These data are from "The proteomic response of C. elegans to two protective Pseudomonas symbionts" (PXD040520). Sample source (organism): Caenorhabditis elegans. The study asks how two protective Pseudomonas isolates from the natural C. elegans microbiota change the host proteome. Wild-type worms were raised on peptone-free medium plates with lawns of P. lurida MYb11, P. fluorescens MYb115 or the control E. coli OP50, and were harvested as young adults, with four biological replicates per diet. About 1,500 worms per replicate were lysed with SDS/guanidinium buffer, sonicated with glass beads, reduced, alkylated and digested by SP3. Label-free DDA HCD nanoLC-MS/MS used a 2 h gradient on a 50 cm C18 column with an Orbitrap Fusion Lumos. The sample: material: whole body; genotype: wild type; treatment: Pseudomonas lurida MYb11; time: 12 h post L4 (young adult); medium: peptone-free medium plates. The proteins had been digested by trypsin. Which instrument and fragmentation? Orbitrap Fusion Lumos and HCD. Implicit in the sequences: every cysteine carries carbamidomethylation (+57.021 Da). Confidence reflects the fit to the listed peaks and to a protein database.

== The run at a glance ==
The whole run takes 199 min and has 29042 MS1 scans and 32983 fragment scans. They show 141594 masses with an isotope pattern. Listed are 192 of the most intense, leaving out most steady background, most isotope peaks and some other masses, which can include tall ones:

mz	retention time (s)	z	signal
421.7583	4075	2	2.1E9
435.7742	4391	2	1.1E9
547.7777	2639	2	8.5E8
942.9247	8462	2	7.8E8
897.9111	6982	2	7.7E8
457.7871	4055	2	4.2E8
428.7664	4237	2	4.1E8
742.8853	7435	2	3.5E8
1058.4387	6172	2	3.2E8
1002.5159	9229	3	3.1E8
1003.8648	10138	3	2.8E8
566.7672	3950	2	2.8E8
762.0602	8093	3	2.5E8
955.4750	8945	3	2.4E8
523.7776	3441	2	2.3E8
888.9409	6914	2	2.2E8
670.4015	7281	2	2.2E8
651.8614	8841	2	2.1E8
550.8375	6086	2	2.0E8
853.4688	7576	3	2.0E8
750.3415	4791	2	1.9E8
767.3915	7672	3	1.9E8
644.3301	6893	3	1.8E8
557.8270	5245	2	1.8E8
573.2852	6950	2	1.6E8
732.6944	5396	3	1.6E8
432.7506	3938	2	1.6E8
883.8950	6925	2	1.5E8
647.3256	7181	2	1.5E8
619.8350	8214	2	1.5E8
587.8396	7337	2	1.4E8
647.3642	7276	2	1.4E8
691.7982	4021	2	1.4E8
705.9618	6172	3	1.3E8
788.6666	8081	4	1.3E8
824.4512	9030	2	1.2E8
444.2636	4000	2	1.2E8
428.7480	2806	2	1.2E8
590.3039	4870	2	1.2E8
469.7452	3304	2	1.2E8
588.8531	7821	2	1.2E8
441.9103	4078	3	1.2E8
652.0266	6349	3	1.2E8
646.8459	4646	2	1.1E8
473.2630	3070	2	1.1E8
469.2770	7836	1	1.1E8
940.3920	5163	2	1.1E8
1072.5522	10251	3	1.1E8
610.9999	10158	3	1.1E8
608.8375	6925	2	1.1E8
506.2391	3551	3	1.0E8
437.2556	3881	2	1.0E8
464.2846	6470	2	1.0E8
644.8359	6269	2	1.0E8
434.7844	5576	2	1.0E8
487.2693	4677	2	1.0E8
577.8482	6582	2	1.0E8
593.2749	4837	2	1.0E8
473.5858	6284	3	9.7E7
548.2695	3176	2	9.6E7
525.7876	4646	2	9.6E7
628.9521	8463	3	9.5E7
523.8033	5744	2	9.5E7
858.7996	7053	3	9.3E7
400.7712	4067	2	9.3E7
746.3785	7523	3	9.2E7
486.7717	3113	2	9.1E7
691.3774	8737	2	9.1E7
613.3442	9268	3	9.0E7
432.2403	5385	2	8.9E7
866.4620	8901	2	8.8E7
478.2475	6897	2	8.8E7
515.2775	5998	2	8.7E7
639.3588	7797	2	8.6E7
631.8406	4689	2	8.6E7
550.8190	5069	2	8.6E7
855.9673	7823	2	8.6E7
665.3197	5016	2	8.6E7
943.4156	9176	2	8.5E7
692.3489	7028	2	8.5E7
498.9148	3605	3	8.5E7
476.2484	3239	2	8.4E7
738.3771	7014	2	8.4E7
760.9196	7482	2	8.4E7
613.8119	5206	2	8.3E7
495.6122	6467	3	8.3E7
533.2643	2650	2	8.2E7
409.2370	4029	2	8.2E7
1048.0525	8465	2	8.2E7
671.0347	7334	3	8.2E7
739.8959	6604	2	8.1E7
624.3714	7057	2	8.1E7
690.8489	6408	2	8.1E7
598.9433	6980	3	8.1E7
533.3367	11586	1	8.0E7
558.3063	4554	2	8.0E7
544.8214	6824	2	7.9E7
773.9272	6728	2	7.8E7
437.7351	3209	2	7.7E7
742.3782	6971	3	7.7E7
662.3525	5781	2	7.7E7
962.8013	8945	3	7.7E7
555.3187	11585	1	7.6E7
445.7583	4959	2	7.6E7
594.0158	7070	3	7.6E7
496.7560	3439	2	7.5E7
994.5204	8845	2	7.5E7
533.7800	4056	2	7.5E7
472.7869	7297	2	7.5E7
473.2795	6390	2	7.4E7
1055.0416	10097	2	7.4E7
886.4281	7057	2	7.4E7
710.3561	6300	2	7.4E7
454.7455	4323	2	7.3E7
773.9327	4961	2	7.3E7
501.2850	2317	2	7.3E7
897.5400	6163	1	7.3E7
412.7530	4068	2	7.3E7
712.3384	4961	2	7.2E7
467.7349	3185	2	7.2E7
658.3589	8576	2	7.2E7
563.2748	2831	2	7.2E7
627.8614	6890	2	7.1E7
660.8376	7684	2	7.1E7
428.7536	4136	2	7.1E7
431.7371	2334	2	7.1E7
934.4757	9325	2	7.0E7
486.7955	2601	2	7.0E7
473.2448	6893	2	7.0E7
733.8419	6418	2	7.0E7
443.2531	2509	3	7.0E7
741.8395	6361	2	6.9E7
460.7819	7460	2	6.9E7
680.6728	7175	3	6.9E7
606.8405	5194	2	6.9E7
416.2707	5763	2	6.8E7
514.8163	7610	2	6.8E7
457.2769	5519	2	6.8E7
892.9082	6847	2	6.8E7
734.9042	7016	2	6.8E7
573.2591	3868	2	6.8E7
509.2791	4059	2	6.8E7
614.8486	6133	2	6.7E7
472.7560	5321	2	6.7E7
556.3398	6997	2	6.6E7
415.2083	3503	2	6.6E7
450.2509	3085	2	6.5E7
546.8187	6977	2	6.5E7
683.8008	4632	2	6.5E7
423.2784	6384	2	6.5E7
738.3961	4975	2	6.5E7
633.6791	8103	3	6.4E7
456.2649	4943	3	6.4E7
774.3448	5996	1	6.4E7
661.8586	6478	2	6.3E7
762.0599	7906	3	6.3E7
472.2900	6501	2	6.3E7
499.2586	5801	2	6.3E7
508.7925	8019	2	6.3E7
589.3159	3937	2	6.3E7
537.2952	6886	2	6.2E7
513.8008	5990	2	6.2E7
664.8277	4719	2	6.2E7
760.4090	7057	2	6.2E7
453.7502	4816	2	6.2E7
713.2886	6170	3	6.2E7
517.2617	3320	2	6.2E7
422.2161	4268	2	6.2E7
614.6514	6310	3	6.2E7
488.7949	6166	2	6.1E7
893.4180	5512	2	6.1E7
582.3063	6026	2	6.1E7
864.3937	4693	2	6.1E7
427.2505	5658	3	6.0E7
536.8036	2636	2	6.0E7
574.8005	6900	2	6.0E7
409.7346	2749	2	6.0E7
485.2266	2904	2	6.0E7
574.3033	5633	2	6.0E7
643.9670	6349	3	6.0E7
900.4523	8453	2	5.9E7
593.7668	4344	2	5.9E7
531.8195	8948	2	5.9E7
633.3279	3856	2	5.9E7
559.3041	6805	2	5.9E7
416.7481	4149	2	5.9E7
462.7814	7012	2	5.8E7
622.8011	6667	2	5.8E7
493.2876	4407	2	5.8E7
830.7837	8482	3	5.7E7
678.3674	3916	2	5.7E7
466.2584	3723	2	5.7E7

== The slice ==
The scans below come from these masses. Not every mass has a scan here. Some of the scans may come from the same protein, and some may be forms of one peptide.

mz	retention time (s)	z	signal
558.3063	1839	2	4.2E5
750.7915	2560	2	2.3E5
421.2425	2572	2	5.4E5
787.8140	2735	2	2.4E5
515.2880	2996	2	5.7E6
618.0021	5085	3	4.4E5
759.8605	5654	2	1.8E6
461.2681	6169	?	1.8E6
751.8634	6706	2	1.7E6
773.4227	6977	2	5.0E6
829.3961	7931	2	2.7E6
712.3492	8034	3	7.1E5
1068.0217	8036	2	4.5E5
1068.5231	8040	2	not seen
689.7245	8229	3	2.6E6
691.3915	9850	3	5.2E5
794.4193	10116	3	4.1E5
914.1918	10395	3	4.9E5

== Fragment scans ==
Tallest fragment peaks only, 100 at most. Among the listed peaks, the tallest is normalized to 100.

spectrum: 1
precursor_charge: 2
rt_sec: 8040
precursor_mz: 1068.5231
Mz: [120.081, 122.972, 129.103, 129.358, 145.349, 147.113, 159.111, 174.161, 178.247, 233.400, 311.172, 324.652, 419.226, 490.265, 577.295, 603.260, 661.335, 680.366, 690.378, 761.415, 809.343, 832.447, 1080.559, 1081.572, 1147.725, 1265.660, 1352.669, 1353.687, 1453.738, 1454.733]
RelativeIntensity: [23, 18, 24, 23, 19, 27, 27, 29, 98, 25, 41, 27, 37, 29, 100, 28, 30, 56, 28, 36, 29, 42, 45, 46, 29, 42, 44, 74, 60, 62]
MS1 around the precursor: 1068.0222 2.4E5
Putative peptide: SVFGSGFTSGGATFAALSANSAK as its M+1 isotope [0.99]
Labelled peaks: 577.295 y(6), 1454.733 y(16) isotope, 1453.738 y(16), 1081.572 y(11) isotope, 1080.559 y(11), 1352.669 y(15), 1265.660 y(14), 832.447 y(9), 419.226 y(4), 761.415 y(8), 490.265 y(5), 690.378 y(7), 147.113 y(1), 159.111 a(2), 129.103 y(1)-H2O, 120.081 F immonium

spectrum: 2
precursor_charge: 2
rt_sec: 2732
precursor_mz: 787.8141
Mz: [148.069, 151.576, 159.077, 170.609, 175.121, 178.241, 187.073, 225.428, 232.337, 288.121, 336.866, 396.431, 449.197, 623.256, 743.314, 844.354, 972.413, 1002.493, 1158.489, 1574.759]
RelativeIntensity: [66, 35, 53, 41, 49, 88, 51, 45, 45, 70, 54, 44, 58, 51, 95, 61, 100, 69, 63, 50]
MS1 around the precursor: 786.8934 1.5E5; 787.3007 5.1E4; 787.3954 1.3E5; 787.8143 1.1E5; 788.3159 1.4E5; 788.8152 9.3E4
Putative peptide: TGEEGEQTM[+15.9949]FCNR [0.99]
Labelled peaks: 972.413 y(7), 288.121 b(3), 1158.489 y(9), 844.354 y(6), 449.197 y(3), 159.077 b(2), 175.121 y(1)

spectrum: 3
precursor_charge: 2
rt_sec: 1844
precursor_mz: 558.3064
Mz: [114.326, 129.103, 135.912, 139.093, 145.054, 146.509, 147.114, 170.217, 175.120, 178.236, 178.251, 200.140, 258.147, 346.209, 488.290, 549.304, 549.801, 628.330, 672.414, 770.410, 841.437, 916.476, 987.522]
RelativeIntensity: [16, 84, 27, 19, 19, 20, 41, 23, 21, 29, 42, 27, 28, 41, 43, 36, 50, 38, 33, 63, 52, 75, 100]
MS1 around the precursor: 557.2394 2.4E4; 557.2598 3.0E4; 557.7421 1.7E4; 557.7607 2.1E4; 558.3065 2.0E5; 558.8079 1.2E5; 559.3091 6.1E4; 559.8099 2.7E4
Putative peptide: KAQEELAAQK [0.99]
Labelled peaks: 987.522 y(9), 129.103 y(1)-H2O, 916.476 y(8), 770.410 b(7), 841.437 b(8), 549.801 precursor-NH3++, 147.114 y(1), 346.209 y(3), 549.304 precursor-H2O++, 258.147 y(2)-NH3, 200.140 b(2)

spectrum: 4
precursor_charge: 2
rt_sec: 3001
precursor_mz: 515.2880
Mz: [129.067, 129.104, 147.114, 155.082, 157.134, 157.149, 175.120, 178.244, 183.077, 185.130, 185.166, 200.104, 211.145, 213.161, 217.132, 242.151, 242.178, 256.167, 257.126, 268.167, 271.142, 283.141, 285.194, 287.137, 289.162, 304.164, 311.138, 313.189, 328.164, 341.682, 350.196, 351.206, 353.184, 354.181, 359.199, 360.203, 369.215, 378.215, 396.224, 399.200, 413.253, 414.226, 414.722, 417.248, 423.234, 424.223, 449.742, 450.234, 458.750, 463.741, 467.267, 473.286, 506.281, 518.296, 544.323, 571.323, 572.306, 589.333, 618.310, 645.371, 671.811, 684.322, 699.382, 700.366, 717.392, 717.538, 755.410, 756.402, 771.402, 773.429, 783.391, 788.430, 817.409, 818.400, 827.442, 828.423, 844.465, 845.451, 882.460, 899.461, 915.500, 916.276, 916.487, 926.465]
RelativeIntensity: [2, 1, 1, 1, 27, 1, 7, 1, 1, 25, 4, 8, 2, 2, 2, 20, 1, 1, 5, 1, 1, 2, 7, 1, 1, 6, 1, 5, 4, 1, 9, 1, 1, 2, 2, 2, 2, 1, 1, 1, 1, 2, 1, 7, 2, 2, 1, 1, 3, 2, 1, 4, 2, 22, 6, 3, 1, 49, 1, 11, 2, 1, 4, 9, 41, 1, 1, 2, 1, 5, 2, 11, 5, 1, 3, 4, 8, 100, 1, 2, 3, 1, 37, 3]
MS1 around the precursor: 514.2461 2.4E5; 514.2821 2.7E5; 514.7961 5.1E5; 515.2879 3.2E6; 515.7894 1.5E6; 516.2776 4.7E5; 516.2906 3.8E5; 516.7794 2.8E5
Putative peptide: LAGAQATIER [0.99]
Labelled peaks: 845.451 y(8), 589.333 y(5), 717.392 y(6), 916.487 y(9), 157.134 a(2), 185.130 b(2), 518.296 y(4), 242.151 b(3), 788.430 y(7), 350.196 y(6)-H2O++, 700.366 y(6)-NH3, 200.104 internal AQ, 175.120 y(1), 417.248 y(3), 285.194 a(4), 304.164 y(2), 257.126 internal GAQ, 313.189 b(4), 828.423 y(8)-NH3, 328.164 internal AGAQ, 699.382 y(6)-H2O, 827.442 y(8)-H2O, 458.750 y(9)++, 571.323 y(5)-H2O, 129.067 internal AG, 899.461 y(9)-NH3, 359.199 y(6)++, 414.226 y(8)-H2O++, 506.281 precursor-H2O++, 423.234 y(8)++, 424.223 b(5)-NH3, 271.142 internal AQA, 572.306 y(5)-NH3, 771.402 y(7)-NH3, 287.137 y(2)-NH3, 450.234 y(9)-NH3++, 449.742 y(9)-H2O++

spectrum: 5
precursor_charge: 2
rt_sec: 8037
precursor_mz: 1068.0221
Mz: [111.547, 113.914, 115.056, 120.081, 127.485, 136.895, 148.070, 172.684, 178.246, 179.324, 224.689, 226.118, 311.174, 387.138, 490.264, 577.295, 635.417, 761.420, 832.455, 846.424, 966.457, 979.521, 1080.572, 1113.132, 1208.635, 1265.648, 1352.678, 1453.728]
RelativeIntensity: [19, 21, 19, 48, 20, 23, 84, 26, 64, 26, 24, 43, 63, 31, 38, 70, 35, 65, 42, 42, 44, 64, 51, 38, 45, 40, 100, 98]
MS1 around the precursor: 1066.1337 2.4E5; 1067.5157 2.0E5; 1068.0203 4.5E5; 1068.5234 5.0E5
Putative peptide: SVFGSGFTSGGATFAALSANSAK [0.90]
Labelled peaks: 1352.678 y(15), 1453.728 y(16), 577.295 y(6), 761.420 y(8), 979.521 y(10), 1080.572 y(11), 120.081 F immonium, 1208.635 y(13), 966.457 y(21)-NH3++, 832.455 y(9), 1265.648 y(14), 490.264 y(5)

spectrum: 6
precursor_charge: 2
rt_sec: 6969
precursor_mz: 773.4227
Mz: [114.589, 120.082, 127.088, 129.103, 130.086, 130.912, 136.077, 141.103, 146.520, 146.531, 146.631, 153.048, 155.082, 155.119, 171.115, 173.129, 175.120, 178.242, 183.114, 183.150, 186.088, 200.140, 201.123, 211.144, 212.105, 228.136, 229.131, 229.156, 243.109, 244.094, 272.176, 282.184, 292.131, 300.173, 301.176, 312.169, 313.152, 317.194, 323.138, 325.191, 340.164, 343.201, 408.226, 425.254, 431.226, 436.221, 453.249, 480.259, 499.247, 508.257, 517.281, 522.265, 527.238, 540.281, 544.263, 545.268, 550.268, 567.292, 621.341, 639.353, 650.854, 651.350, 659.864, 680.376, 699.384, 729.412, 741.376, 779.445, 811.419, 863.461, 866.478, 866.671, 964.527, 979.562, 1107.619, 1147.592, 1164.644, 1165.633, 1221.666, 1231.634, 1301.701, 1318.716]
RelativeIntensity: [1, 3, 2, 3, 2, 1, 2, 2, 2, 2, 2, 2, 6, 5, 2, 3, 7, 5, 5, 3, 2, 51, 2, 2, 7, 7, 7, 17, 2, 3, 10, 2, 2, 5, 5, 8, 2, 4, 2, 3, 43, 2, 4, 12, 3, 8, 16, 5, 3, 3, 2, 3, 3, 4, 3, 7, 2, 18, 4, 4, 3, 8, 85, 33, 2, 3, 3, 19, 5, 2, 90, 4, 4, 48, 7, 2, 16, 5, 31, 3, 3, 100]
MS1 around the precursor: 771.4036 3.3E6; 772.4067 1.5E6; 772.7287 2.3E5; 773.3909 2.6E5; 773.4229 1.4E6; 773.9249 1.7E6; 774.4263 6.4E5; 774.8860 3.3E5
Putative peptide: NIPGGQISVLSYAAR [0.99]
Labelled peaks: 1318.716 y(13), 866.478 b(9), 659.864 y(13)++, 200.140 a(2), 979.562 b(10), 340.164 internal PGGQ, 680.376 b(7), 1221.666 y(12), 779.445 y(7), 567.292 b(6), 1164.644 y(11), 453.249 internal PGGQI, 651.350 y(13)-NH3++, 229.131 y(2)-NH3, 228.136 b(2), 175.120 y(1), 1107.619 y(10), 212.105 internal PGG, 155.082 internal PG, 480.259 y(4), 183.114 internal IS-H2O, 540.281 internal PGGQIS, 317.194 y(3), 1301.701 y(13)-NH3, 650.854 y(13)-H2O++, 183.150 internal IP-CO, 325.191 b(3), 173.129 internal IS-CO, 243.109 internal GGQ, 136.077 Y immonium, 550.268 b(6)-NH3, 186.088 internal GQ, 201.123 internal IS, 211.144 internal IP, 127.088 internal PG-CO

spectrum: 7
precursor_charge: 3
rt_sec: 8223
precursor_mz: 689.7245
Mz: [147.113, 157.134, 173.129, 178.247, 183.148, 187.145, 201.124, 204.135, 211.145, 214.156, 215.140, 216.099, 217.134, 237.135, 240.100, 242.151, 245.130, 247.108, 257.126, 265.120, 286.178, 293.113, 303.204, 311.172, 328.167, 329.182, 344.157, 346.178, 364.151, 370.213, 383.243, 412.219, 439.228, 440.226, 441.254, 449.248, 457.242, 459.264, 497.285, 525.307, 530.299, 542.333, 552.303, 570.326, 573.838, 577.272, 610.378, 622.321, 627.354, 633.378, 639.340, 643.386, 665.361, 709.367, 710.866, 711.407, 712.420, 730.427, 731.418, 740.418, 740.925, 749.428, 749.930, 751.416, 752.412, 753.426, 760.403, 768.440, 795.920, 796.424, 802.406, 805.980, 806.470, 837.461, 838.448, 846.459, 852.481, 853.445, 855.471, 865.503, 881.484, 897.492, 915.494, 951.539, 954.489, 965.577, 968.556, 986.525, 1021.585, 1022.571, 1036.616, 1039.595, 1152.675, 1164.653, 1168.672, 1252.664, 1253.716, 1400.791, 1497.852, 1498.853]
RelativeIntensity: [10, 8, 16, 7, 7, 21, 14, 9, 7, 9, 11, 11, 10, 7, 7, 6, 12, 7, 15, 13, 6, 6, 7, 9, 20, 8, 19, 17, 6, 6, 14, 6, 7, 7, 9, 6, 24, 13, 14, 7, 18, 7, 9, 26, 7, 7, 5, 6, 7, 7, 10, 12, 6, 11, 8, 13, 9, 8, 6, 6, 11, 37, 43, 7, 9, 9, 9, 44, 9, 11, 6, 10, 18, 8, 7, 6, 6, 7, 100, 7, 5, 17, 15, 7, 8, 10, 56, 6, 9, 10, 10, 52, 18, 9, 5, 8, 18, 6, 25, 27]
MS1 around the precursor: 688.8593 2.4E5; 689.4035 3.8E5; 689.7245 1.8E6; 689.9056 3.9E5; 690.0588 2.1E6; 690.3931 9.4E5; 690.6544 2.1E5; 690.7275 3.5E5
Putative peptide: LSQQLPFTLALSGTLNHVK [0.99]
Labelled peaks: 855.471 y(8), 968.556 y(9), 1039.595 y(10), 768.440 y(7), 749.930 y(14)++ isotope, 749.428 y(14)++, 1498.853 y(14) isotope, 570.326 b(5), 1497.852 y(14), 457.242 b(4), 187.145 internal TL-CO, 328.167 internal PFT-H2O, 344.157 internal SQQ, 1152.675 y(11), 1253.716 y(12), 530.299 internal PFTLA, 346.178 internal PFT, 897.492 b(8)-H2O, 173.129 a(2), 257.126 internal QQ, 915.494 b(8), 497.285 y(4), 201.124 b(2), 383.243 y(3), 459.264 internal LPFT, 643.386 internal PFTLAL, 245.130 internal PF, 216.099 internal SQ, 215.140 internal TL, 147.113 y(1), 1022.571 y(10)-NH3, 217.134 internal PF-CO, 805.980 y(15)++, 214.156 internal QL-CO, 311.172 b(3)-H2O, 1021.585 y(10)-H2O, 329.182 b(3), 837.461 y(8)-H2O, 211.145 internal LP, 951.539 y(9)-NH3, 439.228 b(4)-H2O, 237.135 internal HV, 542.333 a(5), 183.148 internal LP-CO, 751.416 y(7)-NH3, 838.448 y(8)-NH3, 242.151 internal QL, 1400.791 y(13), 286.178 internal TLA, 740.418 y(14)-H2O++

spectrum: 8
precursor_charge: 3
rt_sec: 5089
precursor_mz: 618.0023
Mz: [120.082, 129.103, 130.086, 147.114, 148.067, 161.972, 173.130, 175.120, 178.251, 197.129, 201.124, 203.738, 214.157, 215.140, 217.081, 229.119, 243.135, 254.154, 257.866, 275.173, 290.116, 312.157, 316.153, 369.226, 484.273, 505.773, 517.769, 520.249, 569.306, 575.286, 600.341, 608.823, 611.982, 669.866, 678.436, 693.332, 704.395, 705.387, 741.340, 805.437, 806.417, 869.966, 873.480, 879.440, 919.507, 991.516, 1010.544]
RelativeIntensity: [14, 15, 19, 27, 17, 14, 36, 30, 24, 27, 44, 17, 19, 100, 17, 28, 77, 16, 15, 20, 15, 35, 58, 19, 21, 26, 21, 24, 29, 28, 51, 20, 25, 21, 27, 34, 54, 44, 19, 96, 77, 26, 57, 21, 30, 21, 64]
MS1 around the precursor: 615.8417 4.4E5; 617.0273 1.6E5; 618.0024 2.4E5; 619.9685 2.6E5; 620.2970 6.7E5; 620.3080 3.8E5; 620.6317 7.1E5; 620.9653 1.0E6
Putative peptide: LESLASAAVHGGAVSQVQK [0.90]
Labelled peaks: 215.140 a(2), 805.437 y(17)++, 243.135 b(2), 1010.544 y(10), 873.480 y(9), 705.387 y(15)++, 312.157 b(3)-H2O, 147.114 y(1), 869.966 y(18)++, 505.773 y(10)++, 669.866 y(14)++, 275.173 y(2), 130.086 y(1)-NH3, 129.103 y(1)-H2O

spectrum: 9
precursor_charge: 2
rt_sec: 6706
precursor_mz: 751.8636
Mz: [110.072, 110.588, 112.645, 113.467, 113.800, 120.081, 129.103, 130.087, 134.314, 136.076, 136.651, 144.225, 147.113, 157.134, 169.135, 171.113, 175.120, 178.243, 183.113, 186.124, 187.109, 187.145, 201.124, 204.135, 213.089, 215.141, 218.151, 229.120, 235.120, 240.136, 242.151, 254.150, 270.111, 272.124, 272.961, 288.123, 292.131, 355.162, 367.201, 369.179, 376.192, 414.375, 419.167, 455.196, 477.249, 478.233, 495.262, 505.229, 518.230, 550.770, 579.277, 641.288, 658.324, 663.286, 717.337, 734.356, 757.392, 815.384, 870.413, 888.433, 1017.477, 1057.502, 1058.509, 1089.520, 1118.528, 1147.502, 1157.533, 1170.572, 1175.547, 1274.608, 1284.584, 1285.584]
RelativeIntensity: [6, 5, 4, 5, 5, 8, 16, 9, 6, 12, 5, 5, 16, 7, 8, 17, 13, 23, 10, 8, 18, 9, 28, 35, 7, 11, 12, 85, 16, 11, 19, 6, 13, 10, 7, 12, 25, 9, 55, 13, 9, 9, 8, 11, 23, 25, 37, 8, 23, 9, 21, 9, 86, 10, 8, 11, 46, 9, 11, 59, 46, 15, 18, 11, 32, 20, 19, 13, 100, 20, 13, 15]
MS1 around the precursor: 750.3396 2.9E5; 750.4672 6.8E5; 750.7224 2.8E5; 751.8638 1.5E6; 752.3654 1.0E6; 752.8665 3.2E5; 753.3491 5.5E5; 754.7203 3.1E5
Putative peptide: LDVGTEMVYQYGK [0.99]
Labelled peaks: 1175.547 y(10), 658.324 y(5), 229.120 b(2), 888.433 y(7), 367.201 y(3), 1017.477 y(8), 757.392 y(6), 495.262 y(4), 204.135 y(2), 1118.528 y(9), 201.124 a(2), 478.233 y(4)-NH3, 292.131 internal YQ, 477.249 y(4)-H2O, 579.277 y(10)-H2O++, 1274.608 y(11), 1157.533 y(10)-H2O, 187.109 y(2)-NH3, 129.103 y(1)-H2O, 147.113 y(1), 270.111 internal GTE-H2O, 288.123 internal GTE, 136.076 Y immonium, 455.196 internal YQY, 272.124 internal DVG, 130.087 y(1)-NH3, 186.124 y(2)-H2O

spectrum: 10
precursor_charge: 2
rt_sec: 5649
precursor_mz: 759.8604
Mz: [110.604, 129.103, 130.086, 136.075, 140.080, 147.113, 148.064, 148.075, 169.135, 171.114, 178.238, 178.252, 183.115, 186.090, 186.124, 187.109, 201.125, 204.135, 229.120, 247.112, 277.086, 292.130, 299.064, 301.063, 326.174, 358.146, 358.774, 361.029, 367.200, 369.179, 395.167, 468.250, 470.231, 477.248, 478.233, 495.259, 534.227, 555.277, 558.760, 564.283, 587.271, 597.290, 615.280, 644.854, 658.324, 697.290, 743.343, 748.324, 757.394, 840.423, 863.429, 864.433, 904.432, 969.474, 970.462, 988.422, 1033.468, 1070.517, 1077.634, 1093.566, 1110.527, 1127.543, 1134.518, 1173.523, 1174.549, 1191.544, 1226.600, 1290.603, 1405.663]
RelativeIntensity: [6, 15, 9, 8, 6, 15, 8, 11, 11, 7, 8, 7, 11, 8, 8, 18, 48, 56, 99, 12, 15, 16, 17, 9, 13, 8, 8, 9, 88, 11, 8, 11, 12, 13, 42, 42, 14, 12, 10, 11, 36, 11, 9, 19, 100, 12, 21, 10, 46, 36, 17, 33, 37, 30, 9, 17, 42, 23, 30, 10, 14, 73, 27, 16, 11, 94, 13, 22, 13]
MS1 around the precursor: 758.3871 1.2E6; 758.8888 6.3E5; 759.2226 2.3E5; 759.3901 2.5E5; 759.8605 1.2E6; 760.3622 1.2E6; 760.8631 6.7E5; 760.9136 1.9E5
Compared with scan 9, this peptide measures about 15.99 Da heavier. The peaks in common include that scan's b(2), y(1), y(2), y(3), y(4), y(5) and y(6). Moved by the same mass: scan 9's y(7) to 904.432, y(8) to 1033.468, y(9) to 1134.518, y(10) to 1191.544, y(11) to 1290.603.
Putative peptide: LDVGTEM[+15.9949]VYQYGK [0.99]
Labelled peaks: 658.324 y(5), 229.120 b(2), 1191.544 y(10), 367.200 y(3), 1127.543 y(10)-CH4SO, 204.135 y(2), 201.125 a(2), 757.394 y(6), 495.259 y(4), 478.233 y(4)-NH3, 1033.468 y(8), 904.432 y(7), 587.271 y(10)-H2O++, 969.474 y(8)-CH4SO, 1134.518 y(9), 1070.517 y(9)-CH4SO, 1290.603 y(11), 187.109 y(2)-NH3, 1173.523 y(10)-H2O, 292.130 internal YQ, 129.103 y(1)-H2O, 147.113 y(1), 277.086 internal EM[+15.9949], 477.248 y(4)-H2O, 247.112 internal M[+15.9949]V, 468.250 b(5)-H2O, 597.290 b(6)-H2O, 558.760 y(9)-H2O++, 130.086 y(1)-NH3, 186.124 y(2)-H2O, 136.075 Y immonium

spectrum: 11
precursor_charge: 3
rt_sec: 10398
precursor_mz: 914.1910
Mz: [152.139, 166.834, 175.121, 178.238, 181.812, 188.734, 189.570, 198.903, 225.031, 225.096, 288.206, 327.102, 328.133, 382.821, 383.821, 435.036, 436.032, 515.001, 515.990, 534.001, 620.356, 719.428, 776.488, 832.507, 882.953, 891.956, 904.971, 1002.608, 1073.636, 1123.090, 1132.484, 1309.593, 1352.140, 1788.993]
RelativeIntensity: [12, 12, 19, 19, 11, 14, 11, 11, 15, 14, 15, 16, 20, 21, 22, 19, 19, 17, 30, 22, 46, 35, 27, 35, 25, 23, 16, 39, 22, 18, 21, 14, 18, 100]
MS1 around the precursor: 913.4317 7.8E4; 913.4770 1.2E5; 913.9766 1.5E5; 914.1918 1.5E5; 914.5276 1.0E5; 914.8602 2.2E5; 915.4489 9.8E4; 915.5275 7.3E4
Putative peptide: LSTLGLTLANIDLVNEAGILVGQFLR [0.90]
Labelled peaks: 620.356 y(5), 1002.608 y(9), 832.507 y(7), 719.428 y(6), 1073.636 y(10), 175.121 y(1), 288.206 y(2)

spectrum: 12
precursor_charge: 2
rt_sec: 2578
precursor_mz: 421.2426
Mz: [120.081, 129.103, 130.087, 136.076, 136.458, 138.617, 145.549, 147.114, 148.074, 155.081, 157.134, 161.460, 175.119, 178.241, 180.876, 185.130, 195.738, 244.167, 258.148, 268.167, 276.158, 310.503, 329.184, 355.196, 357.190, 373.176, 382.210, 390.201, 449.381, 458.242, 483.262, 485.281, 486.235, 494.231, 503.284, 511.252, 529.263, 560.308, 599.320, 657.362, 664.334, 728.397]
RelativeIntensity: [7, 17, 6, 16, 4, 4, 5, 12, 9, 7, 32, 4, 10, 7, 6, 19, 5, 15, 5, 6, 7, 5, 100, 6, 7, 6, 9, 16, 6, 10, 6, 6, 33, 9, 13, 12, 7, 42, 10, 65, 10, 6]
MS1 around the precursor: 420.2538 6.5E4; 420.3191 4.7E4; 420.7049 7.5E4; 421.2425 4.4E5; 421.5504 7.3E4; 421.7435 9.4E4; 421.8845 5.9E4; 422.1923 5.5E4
Putative peptide: IAPGLNEK [0.99]
Labelled peaks: 329.184 y(6)++, 657.362 y(6), 560.308 y(5), 157.134 a(2), 185.130 b(2), 129.103 y(1)-H2O, 390.201 y(3), 503.284 y(4), 511.252 internal PGLNE, 147.114 y(1), 382.210 internal PGLN, 276.158 y(2), 155.081 internal PG, 130.087 y(1)-NH3, 373.176 y(3)-NH3, 268.167 internal PGL, 728.397 y(7), 258.148 y(2)-H2O

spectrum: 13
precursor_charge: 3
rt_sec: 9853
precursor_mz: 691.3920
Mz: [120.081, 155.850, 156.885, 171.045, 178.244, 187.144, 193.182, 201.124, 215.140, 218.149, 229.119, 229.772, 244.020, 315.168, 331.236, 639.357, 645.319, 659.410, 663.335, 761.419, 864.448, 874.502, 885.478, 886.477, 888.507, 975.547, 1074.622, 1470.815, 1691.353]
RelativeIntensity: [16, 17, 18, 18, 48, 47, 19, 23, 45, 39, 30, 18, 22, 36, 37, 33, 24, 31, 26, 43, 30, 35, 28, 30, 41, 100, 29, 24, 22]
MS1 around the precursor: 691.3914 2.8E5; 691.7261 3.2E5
Putative peptide: NSIQTILDLVSTQQSILAK [0.90]
Labelled peaks: 975.547 y(9), 187.144 internal TI-CO, 215.140 internal TI, 888.507 y(8), 218.149 y(2), 331.236 y(3), 315.168 b(3), 639.357 b(6)-H2O, 659.410 y(6), 229.119 internal LD, 886.477 b(8) isotope, 1074.622 y(10), 885.478 b(8), 201.124 y(2)-NH3

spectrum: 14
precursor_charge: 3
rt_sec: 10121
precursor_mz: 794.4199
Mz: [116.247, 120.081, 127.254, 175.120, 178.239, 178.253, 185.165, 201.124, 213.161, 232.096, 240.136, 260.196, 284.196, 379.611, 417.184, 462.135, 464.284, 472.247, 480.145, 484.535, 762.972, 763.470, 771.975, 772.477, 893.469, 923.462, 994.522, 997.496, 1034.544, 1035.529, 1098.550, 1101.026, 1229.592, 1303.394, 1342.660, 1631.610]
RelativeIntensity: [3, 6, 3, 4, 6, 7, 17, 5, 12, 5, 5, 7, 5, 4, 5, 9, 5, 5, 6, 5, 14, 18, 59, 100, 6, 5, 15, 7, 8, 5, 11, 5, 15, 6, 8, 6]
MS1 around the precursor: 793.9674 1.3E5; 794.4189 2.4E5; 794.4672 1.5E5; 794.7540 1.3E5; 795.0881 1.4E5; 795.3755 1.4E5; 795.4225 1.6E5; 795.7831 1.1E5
Putative peptide: IVASVVDVQQLMTM[+15.9949]QFDSLIK [0.90]
Labelled peaks: 185.165 a(2), 1229.592 y(10), 213.161 b(2), 1098.550 y(9), 1034.544 y(9)-CH4SO, 1342.660 y(11), 260.196 y(2), 997.496 y(8), 120.081 F immonium, 284.196 b(3)

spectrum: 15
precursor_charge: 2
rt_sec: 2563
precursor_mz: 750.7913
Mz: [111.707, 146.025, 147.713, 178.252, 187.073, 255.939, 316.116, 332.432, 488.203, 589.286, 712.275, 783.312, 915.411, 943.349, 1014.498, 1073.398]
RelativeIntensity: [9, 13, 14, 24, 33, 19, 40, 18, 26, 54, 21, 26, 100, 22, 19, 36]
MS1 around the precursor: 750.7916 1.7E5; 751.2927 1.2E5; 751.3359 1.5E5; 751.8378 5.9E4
Putative peptide: ADEIECACCGTSK [0.90]
Labelled peaks: 316.116 b(3), 187.073 b(2), 783.312 y(7), 943.349 y(8), 712.275 y(6)

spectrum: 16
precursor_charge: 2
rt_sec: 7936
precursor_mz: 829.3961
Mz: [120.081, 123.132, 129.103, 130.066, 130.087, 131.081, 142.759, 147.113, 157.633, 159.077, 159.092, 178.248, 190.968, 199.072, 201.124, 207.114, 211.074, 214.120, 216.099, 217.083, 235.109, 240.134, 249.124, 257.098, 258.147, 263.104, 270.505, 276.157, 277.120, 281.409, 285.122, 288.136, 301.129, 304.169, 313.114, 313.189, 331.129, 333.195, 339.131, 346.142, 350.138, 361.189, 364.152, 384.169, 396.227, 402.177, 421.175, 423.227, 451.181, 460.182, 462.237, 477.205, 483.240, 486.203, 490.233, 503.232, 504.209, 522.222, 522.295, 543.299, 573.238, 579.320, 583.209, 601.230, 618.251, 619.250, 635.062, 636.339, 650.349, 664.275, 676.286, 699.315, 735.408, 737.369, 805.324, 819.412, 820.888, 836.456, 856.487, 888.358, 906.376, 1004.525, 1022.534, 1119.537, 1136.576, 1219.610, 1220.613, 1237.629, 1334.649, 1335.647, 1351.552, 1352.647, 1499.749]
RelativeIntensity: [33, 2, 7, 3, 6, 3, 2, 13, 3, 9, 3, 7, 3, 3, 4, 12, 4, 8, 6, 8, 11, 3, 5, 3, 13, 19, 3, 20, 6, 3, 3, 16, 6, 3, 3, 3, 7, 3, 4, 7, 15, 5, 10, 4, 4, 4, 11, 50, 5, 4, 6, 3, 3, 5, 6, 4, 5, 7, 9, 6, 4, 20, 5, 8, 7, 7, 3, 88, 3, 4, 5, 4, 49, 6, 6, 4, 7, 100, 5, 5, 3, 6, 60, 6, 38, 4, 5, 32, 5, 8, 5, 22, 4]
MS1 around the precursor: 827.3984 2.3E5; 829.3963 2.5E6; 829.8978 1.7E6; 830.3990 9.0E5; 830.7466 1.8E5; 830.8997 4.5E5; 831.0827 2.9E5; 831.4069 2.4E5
Putative peptide: ASFDTNWTVGGVFEK [0.99]
Labelled peaks: 836.456 y(8), 636.339 y(6), 1022.534 y(9), 423.227 y(3), 735.408 y(7), 1136.576 y(10), 120.081 F immonium, 1237.629 y(11), 1352.647 y(12), 276.157 y(2), 579.320 y(5), 263.104 internal FD, 288.136 b(3)-H2O, 350.138 internal SFD, 258.147 y(2)-H2O, 147.113 y(1), 207.114 internal SF-CO, 421.175 b(4), 235.109 internal SF, 364.152 internal FDT, 159.077 b(2), 522.295 y(4), 1335.647 y(12)-H2O isotope, 214.120 internal VGG, 217.083 internal DT, 129.103 y(1)-H2O, 331.129 internal DTN, 346.142 internal FDT-H2O, 522.222 b(5), 820.888 precursor-NH3++, 618.251 b(6)-H2O, 1004.525 y(9)-H2O, 277.120 internal FE, 301.129 internal NW, 216.099 internal TN, 805.324 b(7)-NH3, 130.087 y(1)-NH3, 504.209 b(5)-H2O, 1334.649 y(12)-H2O, 361.189 internal GGVF, 249.124 internal FE-CO, 1220.613 y(11)-NH3, 402.177 internal TNW, 384.169 internal TNW-H2O, 201.124 internal TV, 1219.610 y(11)-H2O, 503.232 internal TNWT, 199.072 internal DT-H2O, 313.189 internal VGGV, 906.376 b(8)-NH3, 159.092 W immonium, 131.081 a(2), 313.114 internal DTN-H2O, 304.169 internal GVF

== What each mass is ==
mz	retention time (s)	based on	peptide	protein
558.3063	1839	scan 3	KAQEELAAQK	npp-9
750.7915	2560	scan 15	ADEIECACCGTSK	npp-9
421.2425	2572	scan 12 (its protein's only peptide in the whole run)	IAPGLNEK	mrps-30 (rests on one peptide)
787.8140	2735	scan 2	TGEEGEQTM[+15.9949]FCNR	npp-9
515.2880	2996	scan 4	LAGAQATIER	tomm-40
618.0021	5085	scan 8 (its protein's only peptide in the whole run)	LESLASAAVHGGAVSQVQK	sly-1 (rests on one peptide)
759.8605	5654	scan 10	LDVGTEM[+15.9949]VYQYGK	tomm-40
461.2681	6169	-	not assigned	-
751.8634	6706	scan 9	LDVGTEMVYQYGK	tomm-40
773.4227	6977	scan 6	NIPGGQISVLSYAAR	tomm-40
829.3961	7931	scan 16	ASFDTNWTVGGVFEK	tomm-40
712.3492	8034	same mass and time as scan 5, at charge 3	SVFGSGFTSGGATFAALSANSAK	npp-9
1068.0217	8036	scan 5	SVFGSGFTSGGATFAALSANSAK	npp-9
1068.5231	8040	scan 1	SVFGSGFTSGGATFAALSANSAK as its M+1 isotope	npp-9
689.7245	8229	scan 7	LSQQLPFTLALSGTLNHVK	tomm-40
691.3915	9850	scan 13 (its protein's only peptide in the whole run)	NSIQTILDLVSTQQSILAK	Vacuolar ATPase assembly protein VMA22 (O01314) (rests on one peptide)
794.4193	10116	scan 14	IVASVVDVQQLMTM[+15.9949]QFDSLIK	npp-9
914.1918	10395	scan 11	LSTLGLTLANIDLVNEAGILVGQFLR	tomm-40

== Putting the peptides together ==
- Scans 1, 2, 3, 5, 14 and 15: 5 peptides of Nuclear Pore complex Protein (npp-9, Q86G90). These scans cover residues 11-31, 269-281, 475-487, 668-690 and 702-711 of its 884 residues.
- Scans 4, 6, 7, 9, 10, 11 and 16: 6 peptides of Mitochondrial import receptor subunit TOM40 homolog (tomm-40, Q18090). These scans cover residues 121-130, 134-159, 165-192, 255-269 and 271-289 of its 301 residues.